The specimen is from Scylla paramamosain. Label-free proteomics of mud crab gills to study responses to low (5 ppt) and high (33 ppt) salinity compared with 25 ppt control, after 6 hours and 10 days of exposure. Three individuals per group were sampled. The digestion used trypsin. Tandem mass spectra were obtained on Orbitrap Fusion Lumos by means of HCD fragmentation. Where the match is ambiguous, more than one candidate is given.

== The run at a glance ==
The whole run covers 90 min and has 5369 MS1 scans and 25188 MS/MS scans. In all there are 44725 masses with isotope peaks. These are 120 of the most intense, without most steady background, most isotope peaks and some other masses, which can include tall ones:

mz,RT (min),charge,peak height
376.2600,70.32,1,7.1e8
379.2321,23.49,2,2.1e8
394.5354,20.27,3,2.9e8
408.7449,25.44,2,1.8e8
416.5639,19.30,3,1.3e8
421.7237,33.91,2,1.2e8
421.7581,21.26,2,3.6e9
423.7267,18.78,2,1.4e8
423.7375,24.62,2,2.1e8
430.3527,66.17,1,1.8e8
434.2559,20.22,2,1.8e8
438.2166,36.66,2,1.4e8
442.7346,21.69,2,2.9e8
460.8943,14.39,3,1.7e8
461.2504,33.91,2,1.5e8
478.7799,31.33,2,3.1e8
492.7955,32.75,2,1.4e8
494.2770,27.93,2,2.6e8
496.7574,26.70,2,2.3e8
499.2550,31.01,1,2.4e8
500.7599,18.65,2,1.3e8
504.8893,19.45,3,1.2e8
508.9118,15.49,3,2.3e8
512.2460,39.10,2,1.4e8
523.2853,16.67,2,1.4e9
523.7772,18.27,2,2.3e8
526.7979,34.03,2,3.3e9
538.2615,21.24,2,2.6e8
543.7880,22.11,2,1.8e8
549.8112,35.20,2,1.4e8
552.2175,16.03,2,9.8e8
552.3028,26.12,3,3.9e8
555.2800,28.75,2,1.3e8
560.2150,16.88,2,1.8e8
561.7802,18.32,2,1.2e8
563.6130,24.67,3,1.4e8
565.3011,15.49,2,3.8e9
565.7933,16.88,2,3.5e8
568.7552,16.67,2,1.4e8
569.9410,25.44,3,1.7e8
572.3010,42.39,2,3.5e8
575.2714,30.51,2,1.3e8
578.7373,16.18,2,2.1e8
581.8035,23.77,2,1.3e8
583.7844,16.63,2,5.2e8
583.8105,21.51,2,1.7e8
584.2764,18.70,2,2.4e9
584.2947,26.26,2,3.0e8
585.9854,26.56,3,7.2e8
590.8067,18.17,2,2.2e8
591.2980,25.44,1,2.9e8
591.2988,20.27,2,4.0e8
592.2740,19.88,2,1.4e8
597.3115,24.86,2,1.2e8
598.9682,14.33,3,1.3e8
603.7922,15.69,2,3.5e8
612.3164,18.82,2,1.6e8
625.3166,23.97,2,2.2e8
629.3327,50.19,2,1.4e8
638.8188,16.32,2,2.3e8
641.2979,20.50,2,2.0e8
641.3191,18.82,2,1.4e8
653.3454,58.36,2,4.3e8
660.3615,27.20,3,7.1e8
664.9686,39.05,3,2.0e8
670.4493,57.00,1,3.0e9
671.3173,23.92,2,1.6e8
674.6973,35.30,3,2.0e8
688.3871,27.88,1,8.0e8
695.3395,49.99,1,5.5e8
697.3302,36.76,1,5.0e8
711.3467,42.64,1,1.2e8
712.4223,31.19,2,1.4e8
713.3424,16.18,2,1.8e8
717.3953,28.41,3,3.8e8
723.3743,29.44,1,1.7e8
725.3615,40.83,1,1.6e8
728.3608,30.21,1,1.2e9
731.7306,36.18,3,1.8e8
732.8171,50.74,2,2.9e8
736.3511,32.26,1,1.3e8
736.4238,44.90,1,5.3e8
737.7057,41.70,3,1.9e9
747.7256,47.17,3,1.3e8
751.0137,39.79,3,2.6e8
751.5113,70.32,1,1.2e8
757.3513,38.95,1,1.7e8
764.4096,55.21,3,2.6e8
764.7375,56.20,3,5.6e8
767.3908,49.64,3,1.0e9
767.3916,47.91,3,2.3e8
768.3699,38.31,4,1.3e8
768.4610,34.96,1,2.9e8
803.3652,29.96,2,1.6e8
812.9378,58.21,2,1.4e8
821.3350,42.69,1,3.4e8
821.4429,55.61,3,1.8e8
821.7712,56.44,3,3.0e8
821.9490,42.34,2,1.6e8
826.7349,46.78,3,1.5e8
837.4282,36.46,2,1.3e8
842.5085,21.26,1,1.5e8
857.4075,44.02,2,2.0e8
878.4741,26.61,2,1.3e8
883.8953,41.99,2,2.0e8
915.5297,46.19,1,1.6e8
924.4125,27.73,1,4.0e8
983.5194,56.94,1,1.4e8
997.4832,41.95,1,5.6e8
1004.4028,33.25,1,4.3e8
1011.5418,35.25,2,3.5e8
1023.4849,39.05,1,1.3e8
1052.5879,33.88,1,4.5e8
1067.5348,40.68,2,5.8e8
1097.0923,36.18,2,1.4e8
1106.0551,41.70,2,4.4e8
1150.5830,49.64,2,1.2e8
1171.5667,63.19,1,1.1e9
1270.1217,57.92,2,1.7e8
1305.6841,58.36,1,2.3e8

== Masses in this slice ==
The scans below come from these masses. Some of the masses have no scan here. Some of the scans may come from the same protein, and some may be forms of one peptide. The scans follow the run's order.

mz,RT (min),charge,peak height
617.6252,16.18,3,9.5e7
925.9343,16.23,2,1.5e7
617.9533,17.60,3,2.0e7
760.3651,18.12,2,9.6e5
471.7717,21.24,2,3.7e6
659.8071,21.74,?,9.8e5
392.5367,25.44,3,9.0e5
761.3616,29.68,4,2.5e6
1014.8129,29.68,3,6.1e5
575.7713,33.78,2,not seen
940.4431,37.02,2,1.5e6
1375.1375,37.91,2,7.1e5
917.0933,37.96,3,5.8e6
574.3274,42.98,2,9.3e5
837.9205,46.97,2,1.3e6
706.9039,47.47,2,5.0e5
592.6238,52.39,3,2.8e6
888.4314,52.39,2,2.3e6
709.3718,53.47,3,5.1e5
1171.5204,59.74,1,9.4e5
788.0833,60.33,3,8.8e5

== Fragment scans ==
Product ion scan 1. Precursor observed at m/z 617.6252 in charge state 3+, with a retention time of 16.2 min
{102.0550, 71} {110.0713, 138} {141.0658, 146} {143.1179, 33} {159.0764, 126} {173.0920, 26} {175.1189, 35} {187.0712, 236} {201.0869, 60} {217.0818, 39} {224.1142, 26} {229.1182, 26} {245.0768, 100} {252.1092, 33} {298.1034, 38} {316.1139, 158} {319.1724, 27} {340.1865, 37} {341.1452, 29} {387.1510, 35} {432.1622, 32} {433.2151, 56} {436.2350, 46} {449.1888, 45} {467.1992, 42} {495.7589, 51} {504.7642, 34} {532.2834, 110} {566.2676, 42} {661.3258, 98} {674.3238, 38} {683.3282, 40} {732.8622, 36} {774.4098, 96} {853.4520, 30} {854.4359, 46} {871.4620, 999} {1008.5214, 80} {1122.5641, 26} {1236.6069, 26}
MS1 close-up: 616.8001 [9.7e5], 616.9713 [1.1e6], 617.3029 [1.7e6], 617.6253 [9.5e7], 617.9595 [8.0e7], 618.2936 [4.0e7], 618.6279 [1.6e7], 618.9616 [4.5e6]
Call: ADEAVENNHPLEVNSGR - 99%
Protein: Hemocyanin subunit 3 (A0A0U1ZX76)
Ions assigned:
102.0550 imm(E)
110.0713 imm(H)
159.0764 a2
173.0920 int. EA-CO
175.1189 y1
187.0712 b2
201.0869 int. EA
217.0818 int. DE-CO
224.1142 int. NH-CO
229.1182 int. VE
245.0768 int. DE
252.1092 int. NH
298.1034 b3-H2O
316.1139 b3
319.1724 y3
340.1865 int. PLE
387.1510 b4
433.2151 y4
436.2350 y8²⁺
495.7589 y9-H2O²⁺
504.7642 y9²⁺
532.2834 y5
661.3258 y6
674.3238 y12-H2O²⁺
683.3282 y12²⁺
732.8622 y13²⁺
774.4098 y7
853.4520 y8-H2O
854.4359 y8-NH3
871.4620 y8
1008.5214 y9
1122.5641 y10
1236.6069 y11

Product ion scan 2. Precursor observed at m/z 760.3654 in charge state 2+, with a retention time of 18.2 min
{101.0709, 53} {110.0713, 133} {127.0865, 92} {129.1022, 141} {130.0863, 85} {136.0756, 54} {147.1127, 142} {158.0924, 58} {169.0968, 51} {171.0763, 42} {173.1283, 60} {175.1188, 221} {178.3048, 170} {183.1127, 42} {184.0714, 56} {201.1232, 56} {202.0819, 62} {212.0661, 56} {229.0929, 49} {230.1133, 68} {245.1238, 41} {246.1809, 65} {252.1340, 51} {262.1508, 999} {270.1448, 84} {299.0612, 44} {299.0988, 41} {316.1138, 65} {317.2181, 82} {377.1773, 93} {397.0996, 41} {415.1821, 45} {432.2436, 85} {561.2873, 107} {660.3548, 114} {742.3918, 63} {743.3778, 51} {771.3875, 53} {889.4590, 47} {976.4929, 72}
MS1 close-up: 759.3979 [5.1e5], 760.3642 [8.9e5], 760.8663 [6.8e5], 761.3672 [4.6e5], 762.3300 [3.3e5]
Call: LSNNDSTQVEDAVK - 99%
Protein: GCS light chain (O3P69_001503, A0AAW0UXV0)
Ions assigned:
101.0709 imm(Q)
129.1022 y1-H2O
130.0863 y1-NH3
147.1127 y1
173.1283 a2
183.1127 b2-H2O
201.1232 b2
246.1809 y2
316.1138 int. EDA
317.2181 y3
415.1821 int. VEDA
432.2436 y4
561.2873 y5
660.3548 y6
771.3875 y7-NH3
889.4590 y8
976.4929 y9

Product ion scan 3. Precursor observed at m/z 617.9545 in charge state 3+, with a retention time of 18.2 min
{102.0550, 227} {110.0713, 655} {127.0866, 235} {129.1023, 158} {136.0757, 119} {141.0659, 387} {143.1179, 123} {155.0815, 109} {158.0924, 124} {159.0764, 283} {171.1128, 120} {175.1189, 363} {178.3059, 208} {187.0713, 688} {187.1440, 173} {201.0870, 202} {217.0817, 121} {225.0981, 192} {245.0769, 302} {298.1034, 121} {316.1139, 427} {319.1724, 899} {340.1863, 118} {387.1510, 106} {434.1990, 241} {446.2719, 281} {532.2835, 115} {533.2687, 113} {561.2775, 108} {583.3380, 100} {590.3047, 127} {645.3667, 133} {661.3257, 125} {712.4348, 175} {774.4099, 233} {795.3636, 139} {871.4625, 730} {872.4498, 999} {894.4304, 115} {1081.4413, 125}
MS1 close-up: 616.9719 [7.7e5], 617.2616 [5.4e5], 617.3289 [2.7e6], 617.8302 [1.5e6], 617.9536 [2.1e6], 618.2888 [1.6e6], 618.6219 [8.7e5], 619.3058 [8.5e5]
Call: ADEAVEN[+0.9840]NHPLEVNSGR - 45% or ADEAVENN[+0.9840]HPLEVNSGR - 40% or ADEAVENNHPLEVN[+0.9840]SGR - 5%
Positional isomers that this scan does not fully resolve.
Protein: Hemocyanin subunit 3 (A0A0U1ZX76)
Ions assigned (top candidate):
102.0550 imm(E)
110.0713 imm(H)
143.1179 int. AV-CO
158.0924 y1-NH3
159.0764 a2
171.1128 int. AV
175.1189 y1
187.0713 b2
201.0870 int. EA
217.0817 int. DE-CO
245.0769 int. DE
298.1034 b3-H2O
316.1139 b3
319.1724 y3
340.1863 int. PLE
387.1510 b4
532.2835 y5
661.3257 y6
774.4099 y7
871.4625 y8

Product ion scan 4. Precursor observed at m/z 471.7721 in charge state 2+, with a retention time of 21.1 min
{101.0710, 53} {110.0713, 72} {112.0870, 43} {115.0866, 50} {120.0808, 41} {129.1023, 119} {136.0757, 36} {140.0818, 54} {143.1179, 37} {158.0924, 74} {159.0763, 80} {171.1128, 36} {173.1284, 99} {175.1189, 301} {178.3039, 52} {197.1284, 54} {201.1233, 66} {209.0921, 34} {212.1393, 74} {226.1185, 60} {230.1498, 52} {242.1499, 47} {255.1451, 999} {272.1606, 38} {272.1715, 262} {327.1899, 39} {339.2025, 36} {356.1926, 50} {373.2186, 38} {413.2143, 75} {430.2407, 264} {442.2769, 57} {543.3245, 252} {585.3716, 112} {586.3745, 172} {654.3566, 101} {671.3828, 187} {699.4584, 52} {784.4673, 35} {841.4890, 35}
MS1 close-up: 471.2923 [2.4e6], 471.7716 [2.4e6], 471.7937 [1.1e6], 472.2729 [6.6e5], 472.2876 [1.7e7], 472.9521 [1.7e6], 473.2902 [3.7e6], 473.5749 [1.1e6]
Call: TGLQLGPTR - 99%
Protein: N-acetylneuraminate lyase (O3P69_008640, A0AAW0SPJ7)
Ions assigned:
101.0710 imm(Q)
112.0870 imm(R-NH3)
143.1179 int. GL-CO
158.0924 y1-NH3
159.0763 b2
171.1128 int. GL
175.1189 y1
242.1499 int. LQ
272.1606 b3
327.1899 y6-H2O²⁺
356.1926 y3-NH3
373.2186 y3
413.2143 y4-NH3
430.2407 y4
543.3245 y5
654.3566 y6-NH3
671.3828 y6
784.4673 y7
841.4890 y8

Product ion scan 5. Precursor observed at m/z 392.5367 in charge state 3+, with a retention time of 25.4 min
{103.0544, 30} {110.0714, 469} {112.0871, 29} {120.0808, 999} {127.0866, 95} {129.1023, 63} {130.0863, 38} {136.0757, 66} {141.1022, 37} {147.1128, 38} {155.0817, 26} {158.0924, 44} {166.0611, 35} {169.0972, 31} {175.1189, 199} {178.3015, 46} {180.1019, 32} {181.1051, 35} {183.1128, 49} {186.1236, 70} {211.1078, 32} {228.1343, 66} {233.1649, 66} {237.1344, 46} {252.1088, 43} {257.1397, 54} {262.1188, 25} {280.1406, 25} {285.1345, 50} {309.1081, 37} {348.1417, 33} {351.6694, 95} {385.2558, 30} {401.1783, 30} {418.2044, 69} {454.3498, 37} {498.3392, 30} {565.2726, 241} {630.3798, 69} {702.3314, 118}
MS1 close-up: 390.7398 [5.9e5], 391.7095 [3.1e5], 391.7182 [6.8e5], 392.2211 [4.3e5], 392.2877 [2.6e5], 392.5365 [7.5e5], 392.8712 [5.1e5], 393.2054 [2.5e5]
Call: FLNVHFNER - 98%
Protein: Uncharacterized protein (O3P69_001928, A0AAW0V1G2)
Ions assigned:
110.0714 imm(H)
112.0871 imm(R-NH3)
120.0808 imm(F)
158.0924 y1-NH3
175.1189 y1
228.1343 int. LN
233.1649 a2
237.1344 int. VH
257.1397 int. HF-CO
262.1188 int. FN
285.1345 int. HF
351.6694 y5²⁺
401.1783 y3-NH3
418.2044 y3
565.2726 y4
702.3314 y5

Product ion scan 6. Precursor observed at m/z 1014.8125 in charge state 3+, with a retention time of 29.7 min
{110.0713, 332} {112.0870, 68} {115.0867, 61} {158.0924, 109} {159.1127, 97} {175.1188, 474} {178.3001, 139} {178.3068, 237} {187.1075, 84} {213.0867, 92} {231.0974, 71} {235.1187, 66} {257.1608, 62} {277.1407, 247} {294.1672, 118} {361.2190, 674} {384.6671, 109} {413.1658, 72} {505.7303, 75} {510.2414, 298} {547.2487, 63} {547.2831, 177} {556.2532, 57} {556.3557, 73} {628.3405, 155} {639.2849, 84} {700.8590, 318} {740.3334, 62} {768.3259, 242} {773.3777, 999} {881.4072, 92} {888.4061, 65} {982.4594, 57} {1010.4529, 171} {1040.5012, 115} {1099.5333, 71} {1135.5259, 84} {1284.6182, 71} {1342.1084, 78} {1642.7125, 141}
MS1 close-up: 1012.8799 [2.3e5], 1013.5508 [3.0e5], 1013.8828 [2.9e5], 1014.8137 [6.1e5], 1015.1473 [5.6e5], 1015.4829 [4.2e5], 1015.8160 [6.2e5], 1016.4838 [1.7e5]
Call: HRTDEEIETETSVDVGSLRDPEADSVR - 99%
Protein: Cytochrome b-c1 complex subunit Rieske, mitochondrial (O3P69_016937, A0AAW0TUF3)
Ions assigned:
110.0713 imm(H)
112.0870 imm(R-NH3)
158.0924 y1-NH3
159.1127 int. SV-CO
175.1188 y1
187.1075 int. SV
213.0867 int. DP
231.0974 int. ET
257.1608 y2-NH3
277.1407 b2-NH3
294.1672 b2
361.2190 y3
384.6671 b6²⁺
413.1658 int. DPEA
505.7303 b8²⁺
510.2414 b4
547.2487 b9-H2O²⁺
547.2831 y5
556.2532 b9²⁺
639.2849 b5
700.8590 y13²⁺
740.3334 a6
768.3259 b6
773.3777 y7
881.4072 b7
888.4061 y8
982.4594 a8
1010.4529 b8
1135.5259 b20²⁺
1284.6182 y12-NH3
1642.7125 b14

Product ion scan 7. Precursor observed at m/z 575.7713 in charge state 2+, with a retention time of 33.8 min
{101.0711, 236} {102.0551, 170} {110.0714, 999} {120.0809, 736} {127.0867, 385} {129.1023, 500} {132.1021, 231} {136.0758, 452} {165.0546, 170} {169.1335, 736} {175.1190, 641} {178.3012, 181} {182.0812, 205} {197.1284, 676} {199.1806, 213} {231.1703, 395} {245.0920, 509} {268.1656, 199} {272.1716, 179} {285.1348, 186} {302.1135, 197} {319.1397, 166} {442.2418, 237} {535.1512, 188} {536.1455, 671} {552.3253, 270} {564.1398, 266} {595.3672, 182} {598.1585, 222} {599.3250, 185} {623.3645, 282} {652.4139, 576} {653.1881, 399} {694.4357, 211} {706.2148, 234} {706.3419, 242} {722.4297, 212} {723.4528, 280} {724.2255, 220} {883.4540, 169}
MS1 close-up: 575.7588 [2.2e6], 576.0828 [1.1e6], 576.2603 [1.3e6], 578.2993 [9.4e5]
Call: not identified

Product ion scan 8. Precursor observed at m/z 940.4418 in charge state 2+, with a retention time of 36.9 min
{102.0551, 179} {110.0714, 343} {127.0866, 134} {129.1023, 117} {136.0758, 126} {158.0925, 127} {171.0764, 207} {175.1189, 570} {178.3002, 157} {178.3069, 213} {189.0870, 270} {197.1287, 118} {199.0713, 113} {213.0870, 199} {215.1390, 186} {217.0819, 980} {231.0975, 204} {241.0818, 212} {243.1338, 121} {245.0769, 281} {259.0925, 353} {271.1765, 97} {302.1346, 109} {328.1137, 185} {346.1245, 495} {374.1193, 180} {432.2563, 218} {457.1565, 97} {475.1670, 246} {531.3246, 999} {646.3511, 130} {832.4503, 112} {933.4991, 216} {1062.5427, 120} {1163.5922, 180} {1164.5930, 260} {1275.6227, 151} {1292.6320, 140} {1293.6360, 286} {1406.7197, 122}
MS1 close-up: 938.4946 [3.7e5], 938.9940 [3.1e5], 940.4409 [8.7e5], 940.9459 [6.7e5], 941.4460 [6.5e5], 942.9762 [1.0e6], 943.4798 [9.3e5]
Call: TDEEIETETSVDVGSLR - 99%
Protein: Cytochrome b-c1 complex subunit Rieske, mitochondrial (O3P69_016937, A0AAW0TUF3)
Ions assigned:
102.0551 imm(E)
158.0925 y1-NH3
175.1189 y1
189.0870 a2
199.0713 b2-H2O
213.0870 int. ET-H2O
215.1390 int. EI-CO
217.0819 b2
231.0975 int. ET
241.0818 int. EE-H2O
243.1338 int. EI
245.0769 int. DE
259.0925 int. EE
271.1765 y2-NH3
302.1346 int. SVD
328.1137 b3-H2O
346.1245 b3
374.1193 int. DEE
432.2563 y4
457.1565 b4-H2O
475.1670 b4
531.3246 y5
646.3511 y6
832.4503 y8
933.4991 y9
1062.5427 y10
1163.5922 y11
1292.6320 y12

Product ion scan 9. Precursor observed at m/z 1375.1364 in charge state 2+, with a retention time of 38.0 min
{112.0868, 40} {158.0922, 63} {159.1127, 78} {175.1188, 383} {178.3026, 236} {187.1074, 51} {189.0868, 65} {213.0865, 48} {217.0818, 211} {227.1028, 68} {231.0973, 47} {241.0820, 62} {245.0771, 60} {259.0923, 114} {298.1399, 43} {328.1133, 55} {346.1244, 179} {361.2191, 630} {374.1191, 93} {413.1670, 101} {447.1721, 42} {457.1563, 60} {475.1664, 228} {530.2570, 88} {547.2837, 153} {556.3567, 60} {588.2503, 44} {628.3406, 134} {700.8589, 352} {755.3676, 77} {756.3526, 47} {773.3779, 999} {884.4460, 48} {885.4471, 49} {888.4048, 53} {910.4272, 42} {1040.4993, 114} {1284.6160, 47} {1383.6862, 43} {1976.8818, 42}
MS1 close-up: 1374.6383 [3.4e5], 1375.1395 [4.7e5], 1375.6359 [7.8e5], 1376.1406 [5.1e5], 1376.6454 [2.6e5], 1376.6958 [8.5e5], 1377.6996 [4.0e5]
Relative to scan 6, this peptide measures about 293.16 Da lighter. Shared peaks include that scan's y1, y3, y5, y7, y8 and y13²⁺. Moved by the same mass: scan 6's b4 to 217.0818 (b2 here), b5 to 346.1244 (b3 here), b6 to 475.1664 (b4 here), b7 to 588.2503 (b5 here).
Call: TDEEIETETSVDVGSLRDPEADSVR - 90%
Protein: Cytochrome b-c1 complex subunit Rieske, mitochondrial (O3P69_016937, A0AAW0TUF3)
Ions assigned:
112.0868 imm(R-NH3)
158.0922 y1-NH3
159.1127 int. SV-CO
175.1188 y1
187.1074 int. SV
189.0868 a2
213.0865 int. DP
217.0818 b2
227.1028 int. PE
231.0973 int. ET
241.0820 int. EE-H2O
245.0771 int. DE
259.0923 int. EE
298.1399 int. PEA
328.1133 b3-H2O
346.1244 b3
361.2191 y3
374.1191 int. DEE
413.1670 int. DPEA
447.1721 a4
457.1563 b4-H2O
475.1664 b4
530.2570 y5-NH3
547.2837 y5
588.2503 b5
700.8589 y13²⁺
755.3676 y7-H2O
756.3526 y7-NH3
773.3779 y7
888.4048 y8
1284.6160 y12-NH3
1383.6862 y13-NH3
1976.8818 b18

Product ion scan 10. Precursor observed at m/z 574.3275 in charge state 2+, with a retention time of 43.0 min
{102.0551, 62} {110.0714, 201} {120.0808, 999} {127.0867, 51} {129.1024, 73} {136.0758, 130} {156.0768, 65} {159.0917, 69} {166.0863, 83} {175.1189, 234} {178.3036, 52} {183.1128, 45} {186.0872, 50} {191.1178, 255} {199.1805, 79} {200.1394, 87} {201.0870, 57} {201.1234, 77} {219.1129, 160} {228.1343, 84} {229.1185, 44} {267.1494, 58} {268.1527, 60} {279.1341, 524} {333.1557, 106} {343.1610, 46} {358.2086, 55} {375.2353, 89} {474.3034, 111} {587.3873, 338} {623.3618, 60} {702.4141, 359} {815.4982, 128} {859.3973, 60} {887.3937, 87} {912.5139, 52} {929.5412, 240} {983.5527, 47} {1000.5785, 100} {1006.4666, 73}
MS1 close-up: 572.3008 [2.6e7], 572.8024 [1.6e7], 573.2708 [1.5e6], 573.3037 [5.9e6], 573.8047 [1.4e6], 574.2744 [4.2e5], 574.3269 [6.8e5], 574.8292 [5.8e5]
Call: FANLDLVTVR - 99%
Protein: Carboxypeptidase (O3P69_016887, A0AAW0T013)
Ions assigned:
120.0808 imm(F)
175.1189 y1
183.1128 int. VT-H2O
186.0872 int. AN
191.1178 a2
200.1394 int. NL-CO
201.1234 int. VT
219.1129 b2
228.1343 int. NL
229.1185 int. LD
333.1557 b3
343.1610 int. NLD
358.2086 y3-NH3
375.2353 y3
474.3034 y4
587.3873 y5
702.4141 y6
815.4982 y7
912.5139 y8-NH3
929.5412 y8
983.5527 y9-NH3
1000.5785 y9

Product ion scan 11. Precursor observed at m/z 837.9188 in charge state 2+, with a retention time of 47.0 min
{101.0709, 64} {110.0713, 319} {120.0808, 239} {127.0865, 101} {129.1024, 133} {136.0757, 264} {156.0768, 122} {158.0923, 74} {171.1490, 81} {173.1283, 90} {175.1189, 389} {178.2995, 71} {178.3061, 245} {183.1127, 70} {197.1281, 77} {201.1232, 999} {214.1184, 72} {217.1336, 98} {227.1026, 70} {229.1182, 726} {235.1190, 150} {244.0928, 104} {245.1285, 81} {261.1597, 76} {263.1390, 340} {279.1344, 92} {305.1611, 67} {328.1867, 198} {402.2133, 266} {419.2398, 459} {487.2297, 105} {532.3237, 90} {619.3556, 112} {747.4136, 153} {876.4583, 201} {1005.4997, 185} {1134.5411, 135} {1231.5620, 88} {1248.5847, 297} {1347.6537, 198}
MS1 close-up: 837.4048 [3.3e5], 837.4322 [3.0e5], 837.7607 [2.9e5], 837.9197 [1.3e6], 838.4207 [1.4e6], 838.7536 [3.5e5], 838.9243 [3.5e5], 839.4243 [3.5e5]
Call: DIVVNEEEQSLPFR - 99%
Protein: Uncharacterized protein (O3P69_001928, A0AAW0V1G2)
Ions assigned:
101.0709 imm(Q)
120.0808 imm(F)
158.0923 y1-NH3
175.1189 y1
201.1232 a2
214.1184 int. VN
217.1336 int. PF-CO
229.1182 b2
244.0928 int. NE
245.1285 int. PF
305.1611 y2-NH3
328.1867 b3
402.2133 y3-NH3
419.2398 y3
532.3237 y4
619.3556 y5
747.4136 y6
876.4583 y7
1005.4997 y8
1134.5411 y9
1231.5620 y10-NH3
1248.5847 y10
1347.6537 y11

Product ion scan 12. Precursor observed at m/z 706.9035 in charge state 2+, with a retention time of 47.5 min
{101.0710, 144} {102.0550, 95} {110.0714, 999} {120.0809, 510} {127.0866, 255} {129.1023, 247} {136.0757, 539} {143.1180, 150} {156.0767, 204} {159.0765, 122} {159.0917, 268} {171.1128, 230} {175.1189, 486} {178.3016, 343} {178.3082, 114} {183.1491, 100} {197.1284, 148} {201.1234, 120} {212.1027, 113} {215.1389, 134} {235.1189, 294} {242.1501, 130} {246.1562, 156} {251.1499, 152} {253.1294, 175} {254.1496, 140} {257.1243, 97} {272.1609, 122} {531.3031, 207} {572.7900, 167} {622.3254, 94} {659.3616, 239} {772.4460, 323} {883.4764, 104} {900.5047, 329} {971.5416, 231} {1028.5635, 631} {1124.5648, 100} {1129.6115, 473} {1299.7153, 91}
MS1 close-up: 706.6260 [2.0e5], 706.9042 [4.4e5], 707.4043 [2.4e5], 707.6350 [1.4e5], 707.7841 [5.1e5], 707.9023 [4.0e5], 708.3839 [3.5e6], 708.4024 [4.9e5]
Call: LGLTGAQLQWVAR - 99%
Protein: GCS light chain (O3P69_001503, A0AAW0UXV0)
Ions assigned:
101.0710 imm(Q)
143.1180 a2
159.0765 int. TG
159.0917 imm(W)
171.1128 b2
175.1189 y1
197.1284 int. LT-H2O
215.1389 int. LT
242.1501 int. QL
246.1562 y2
254.1496 int. GLT-H2O
257.1243 int. GAQ
272.1609 int. GLT
531.3031 y4
659.3616 y5
772.4460 y6
883.4764 y7-NH3
900.5047 y7
971.5416 y8
1028.5635 y9
1129.6115 y10
1299.7153 y12

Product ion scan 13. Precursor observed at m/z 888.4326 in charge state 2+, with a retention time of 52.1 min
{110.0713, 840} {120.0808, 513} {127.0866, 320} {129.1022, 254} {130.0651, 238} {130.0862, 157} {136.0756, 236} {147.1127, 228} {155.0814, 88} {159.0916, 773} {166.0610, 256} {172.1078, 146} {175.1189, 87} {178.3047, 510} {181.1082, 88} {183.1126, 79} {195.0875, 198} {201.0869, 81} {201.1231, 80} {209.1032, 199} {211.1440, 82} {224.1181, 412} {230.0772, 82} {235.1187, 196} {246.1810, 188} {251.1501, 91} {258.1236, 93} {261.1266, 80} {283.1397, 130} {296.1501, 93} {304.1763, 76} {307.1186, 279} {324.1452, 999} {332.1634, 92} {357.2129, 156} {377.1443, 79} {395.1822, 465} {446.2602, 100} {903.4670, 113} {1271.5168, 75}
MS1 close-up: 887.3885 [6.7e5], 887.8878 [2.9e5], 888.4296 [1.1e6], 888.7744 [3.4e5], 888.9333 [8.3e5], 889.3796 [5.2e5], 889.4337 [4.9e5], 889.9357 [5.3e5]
Call: WHAIM[+15.9949]IDNFWAEVK - 90%
Protein: Hemocyanin subunit 3 (A0A0U1ZX76)
Ions assigned:
110.0713 imm(H)
120.0808 imm(F)
129.1022 y1-H2O
130.0862 y1-NH3
147.1127 y1
159.0916 imm(W)
181.1082 int. HA-CO
201.0869 int. AE
209.1032 int. HA
230.0772 int. DN
246.1810 y2
258.1236 int. WA
261.1266 int. IM[+15.9949]
296.1501 a2
324.1452 b2
332.1634 int. AIM[+15.9949]
357.2129 y3-H2O
377.1443 int. DNF
395.1822 b3
446.2602 y4

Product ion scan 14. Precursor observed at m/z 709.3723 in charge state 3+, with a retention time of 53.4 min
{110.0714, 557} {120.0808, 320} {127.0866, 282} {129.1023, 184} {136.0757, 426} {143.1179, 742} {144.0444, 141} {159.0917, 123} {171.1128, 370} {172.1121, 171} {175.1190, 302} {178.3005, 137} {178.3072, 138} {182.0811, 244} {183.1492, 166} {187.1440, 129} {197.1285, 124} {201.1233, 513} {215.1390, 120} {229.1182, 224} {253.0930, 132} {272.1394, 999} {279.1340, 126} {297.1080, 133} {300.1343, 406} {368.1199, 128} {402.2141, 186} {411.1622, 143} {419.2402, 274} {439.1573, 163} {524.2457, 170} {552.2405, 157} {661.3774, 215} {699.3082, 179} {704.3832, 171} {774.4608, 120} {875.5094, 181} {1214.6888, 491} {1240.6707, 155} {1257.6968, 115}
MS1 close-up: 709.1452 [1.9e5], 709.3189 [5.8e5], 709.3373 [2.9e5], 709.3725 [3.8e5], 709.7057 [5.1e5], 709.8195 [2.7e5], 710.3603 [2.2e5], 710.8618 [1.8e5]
Call: unknown

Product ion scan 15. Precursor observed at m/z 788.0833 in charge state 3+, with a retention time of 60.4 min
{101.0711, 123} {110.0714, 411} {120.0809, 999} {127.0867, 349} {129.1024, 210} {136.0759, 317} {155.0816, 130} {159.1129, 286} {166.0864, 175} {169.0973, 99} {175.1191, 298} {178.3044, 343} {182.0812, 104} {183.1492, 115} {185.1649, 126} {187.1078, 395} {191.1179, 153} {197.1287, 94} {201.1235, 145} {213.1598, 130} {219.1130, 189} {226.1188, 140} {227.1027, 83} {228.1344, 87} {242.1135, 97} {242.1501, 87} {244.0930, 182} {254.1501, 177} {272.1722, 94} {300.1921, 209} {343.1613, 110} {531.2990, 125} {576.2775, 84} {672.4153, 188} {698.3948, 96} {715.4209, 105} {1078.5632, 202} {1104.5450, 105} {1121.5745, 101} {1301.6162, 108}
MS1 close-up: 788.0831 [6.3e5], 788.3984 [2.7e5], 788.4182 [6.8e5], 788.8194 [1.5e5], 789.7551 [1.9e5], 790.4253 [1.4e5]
Call: SVLVDQVTSALQGSFDALNAK[+43.0058]R - 30% or another sequence or form - 70%
Protein: Uncharacterized protein (O3P69_001928, A0AAW0V1G2), if the peptide is right
Ions assigned:
101.0711 imm(Q)
120.0809 imm(F)
159.1129 a2
169.0973 b2-H2O
175.1191 y1
187.1078 b2
300.1921 b3
343.1613 int. VDQ
531.2990 y4
698.3948 y6-NH3
715.4209 y6
1104.5450 y10-NH3
1121.5745 y10

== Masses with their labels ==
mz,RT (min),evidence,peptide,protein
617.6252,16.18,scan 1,ADEAVENNHPLEVNSGR,Hemocyanin subunit 3 (A0A0U1ZX76)
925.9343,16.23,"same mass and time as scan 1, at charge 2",ADEAVENNHPLEVNSGR,Hemocyanin subunit 3 (A0A0U1ZX76)
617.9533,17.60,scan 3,ADEAVEN[+0.9840]NHPLEVNSGR (site uncertain),Hemocyanin subunit 3 (A0A0U1ZX76)
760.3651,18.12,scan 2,LSNNDSTQVEDAVK,GCS light chain (A0AAW0UXV0)
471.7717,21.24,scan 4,TGLQLGPTR,N-acetylneuraminate lyase (A0AAW0SPJ7)
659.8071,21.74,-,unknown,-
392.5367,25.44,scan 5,FLNVHFNER,Uncharacterized protein (A0AAW0V1G2)
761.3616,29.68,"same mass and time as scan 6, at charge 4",HRTDEEIETETSVDVGSLRDPEADSVR,"Cytochrome b-c1 complex subunit Rieske, mitochondrial (A0AAW0TUF3)"
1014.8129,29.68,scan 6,HRTDEEIETETSVDVGSLRDPEADSVR,"Cytochrome b-c1 complex subunit Rieske, mitochondrial (A0AAW0TUF3)"
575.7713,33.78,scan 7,unknown,-
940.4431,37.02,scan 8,TDEEIETETSVDVGSLR,"Cytochrome b-c1 complex subunit Rieske, mitochondrial (A0AAW0TUF3)"
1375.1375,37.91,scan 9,TDEEIETETSVDVGSLRDPEADSVR,"Cytochrome b-c1 complex subunit Rieske, mitochondrial (A0AAW0TUF3)"
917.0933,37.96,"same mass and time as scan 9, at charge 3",TDEEIETETSVDVGSLRDPEADSVR,"Cytochrome b-c1 complex subunit Rieske, mitochondrial (A0AAW0TUF3)"
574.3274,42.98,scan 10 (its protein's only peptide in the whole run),FANLDLVTVR,Carboxypeptidase (A0AAW0T013) (rests on one peptide)
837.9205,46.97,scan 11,DIVVNEEEQSLPFR,Uncharacterized protein (A0AAW0V1G2)
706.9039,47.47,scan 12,LGLTGAQLQWVAR,GCS light chain (A0AAW0UXV0)
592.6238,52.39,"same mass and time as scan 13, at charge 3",WHAIM[+15.9949]IDNFWAEVK,Hemocyanin subunit 3 (A0A0U1ZX76)
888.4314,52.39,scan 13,WHAIM[+15.9949]IDNFWAEVK,Hemocyanin subunit 3 (A0A0U1ZX76)
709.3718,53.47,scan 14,unknown,-
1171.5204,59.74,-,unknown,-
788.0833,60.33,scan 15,SVLVDQVTSALQGSFDALNAK[+43.0058]R (only a guess),"Uncharacterized protein (A0AAW0V1G2), if the peptide is right"

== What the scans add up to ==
- Scans 1, 3 and 13: 2 peptides of Hemocyanin subunit 3 (A0A0U1ZX76). These scans cover residues 518-531 and 561-577 of its 672 residues.
- Scans 2 and 12: 2 peptides of GCS light chain (O3P69_001503, A0AAW0UXV0). These scans cover residues 91-104 and 224-236 of its 260 residues.
- Scans 5 and 11: 2 peptides of Uncharacterized protein (O3P69_001928, A0AAW0V1G2). These scans cover residues 97-110 and 149-157 of its 298 residues. Scan 15 may belong here too.
- Scans 6, 8 and 9: 3 peptides of Cytochrome b-c1 complex subunit Rieske, mitochondrial (O3P69_016937, A0AAW0TUF3). These scans cover residues 178-204 of its 274 residues.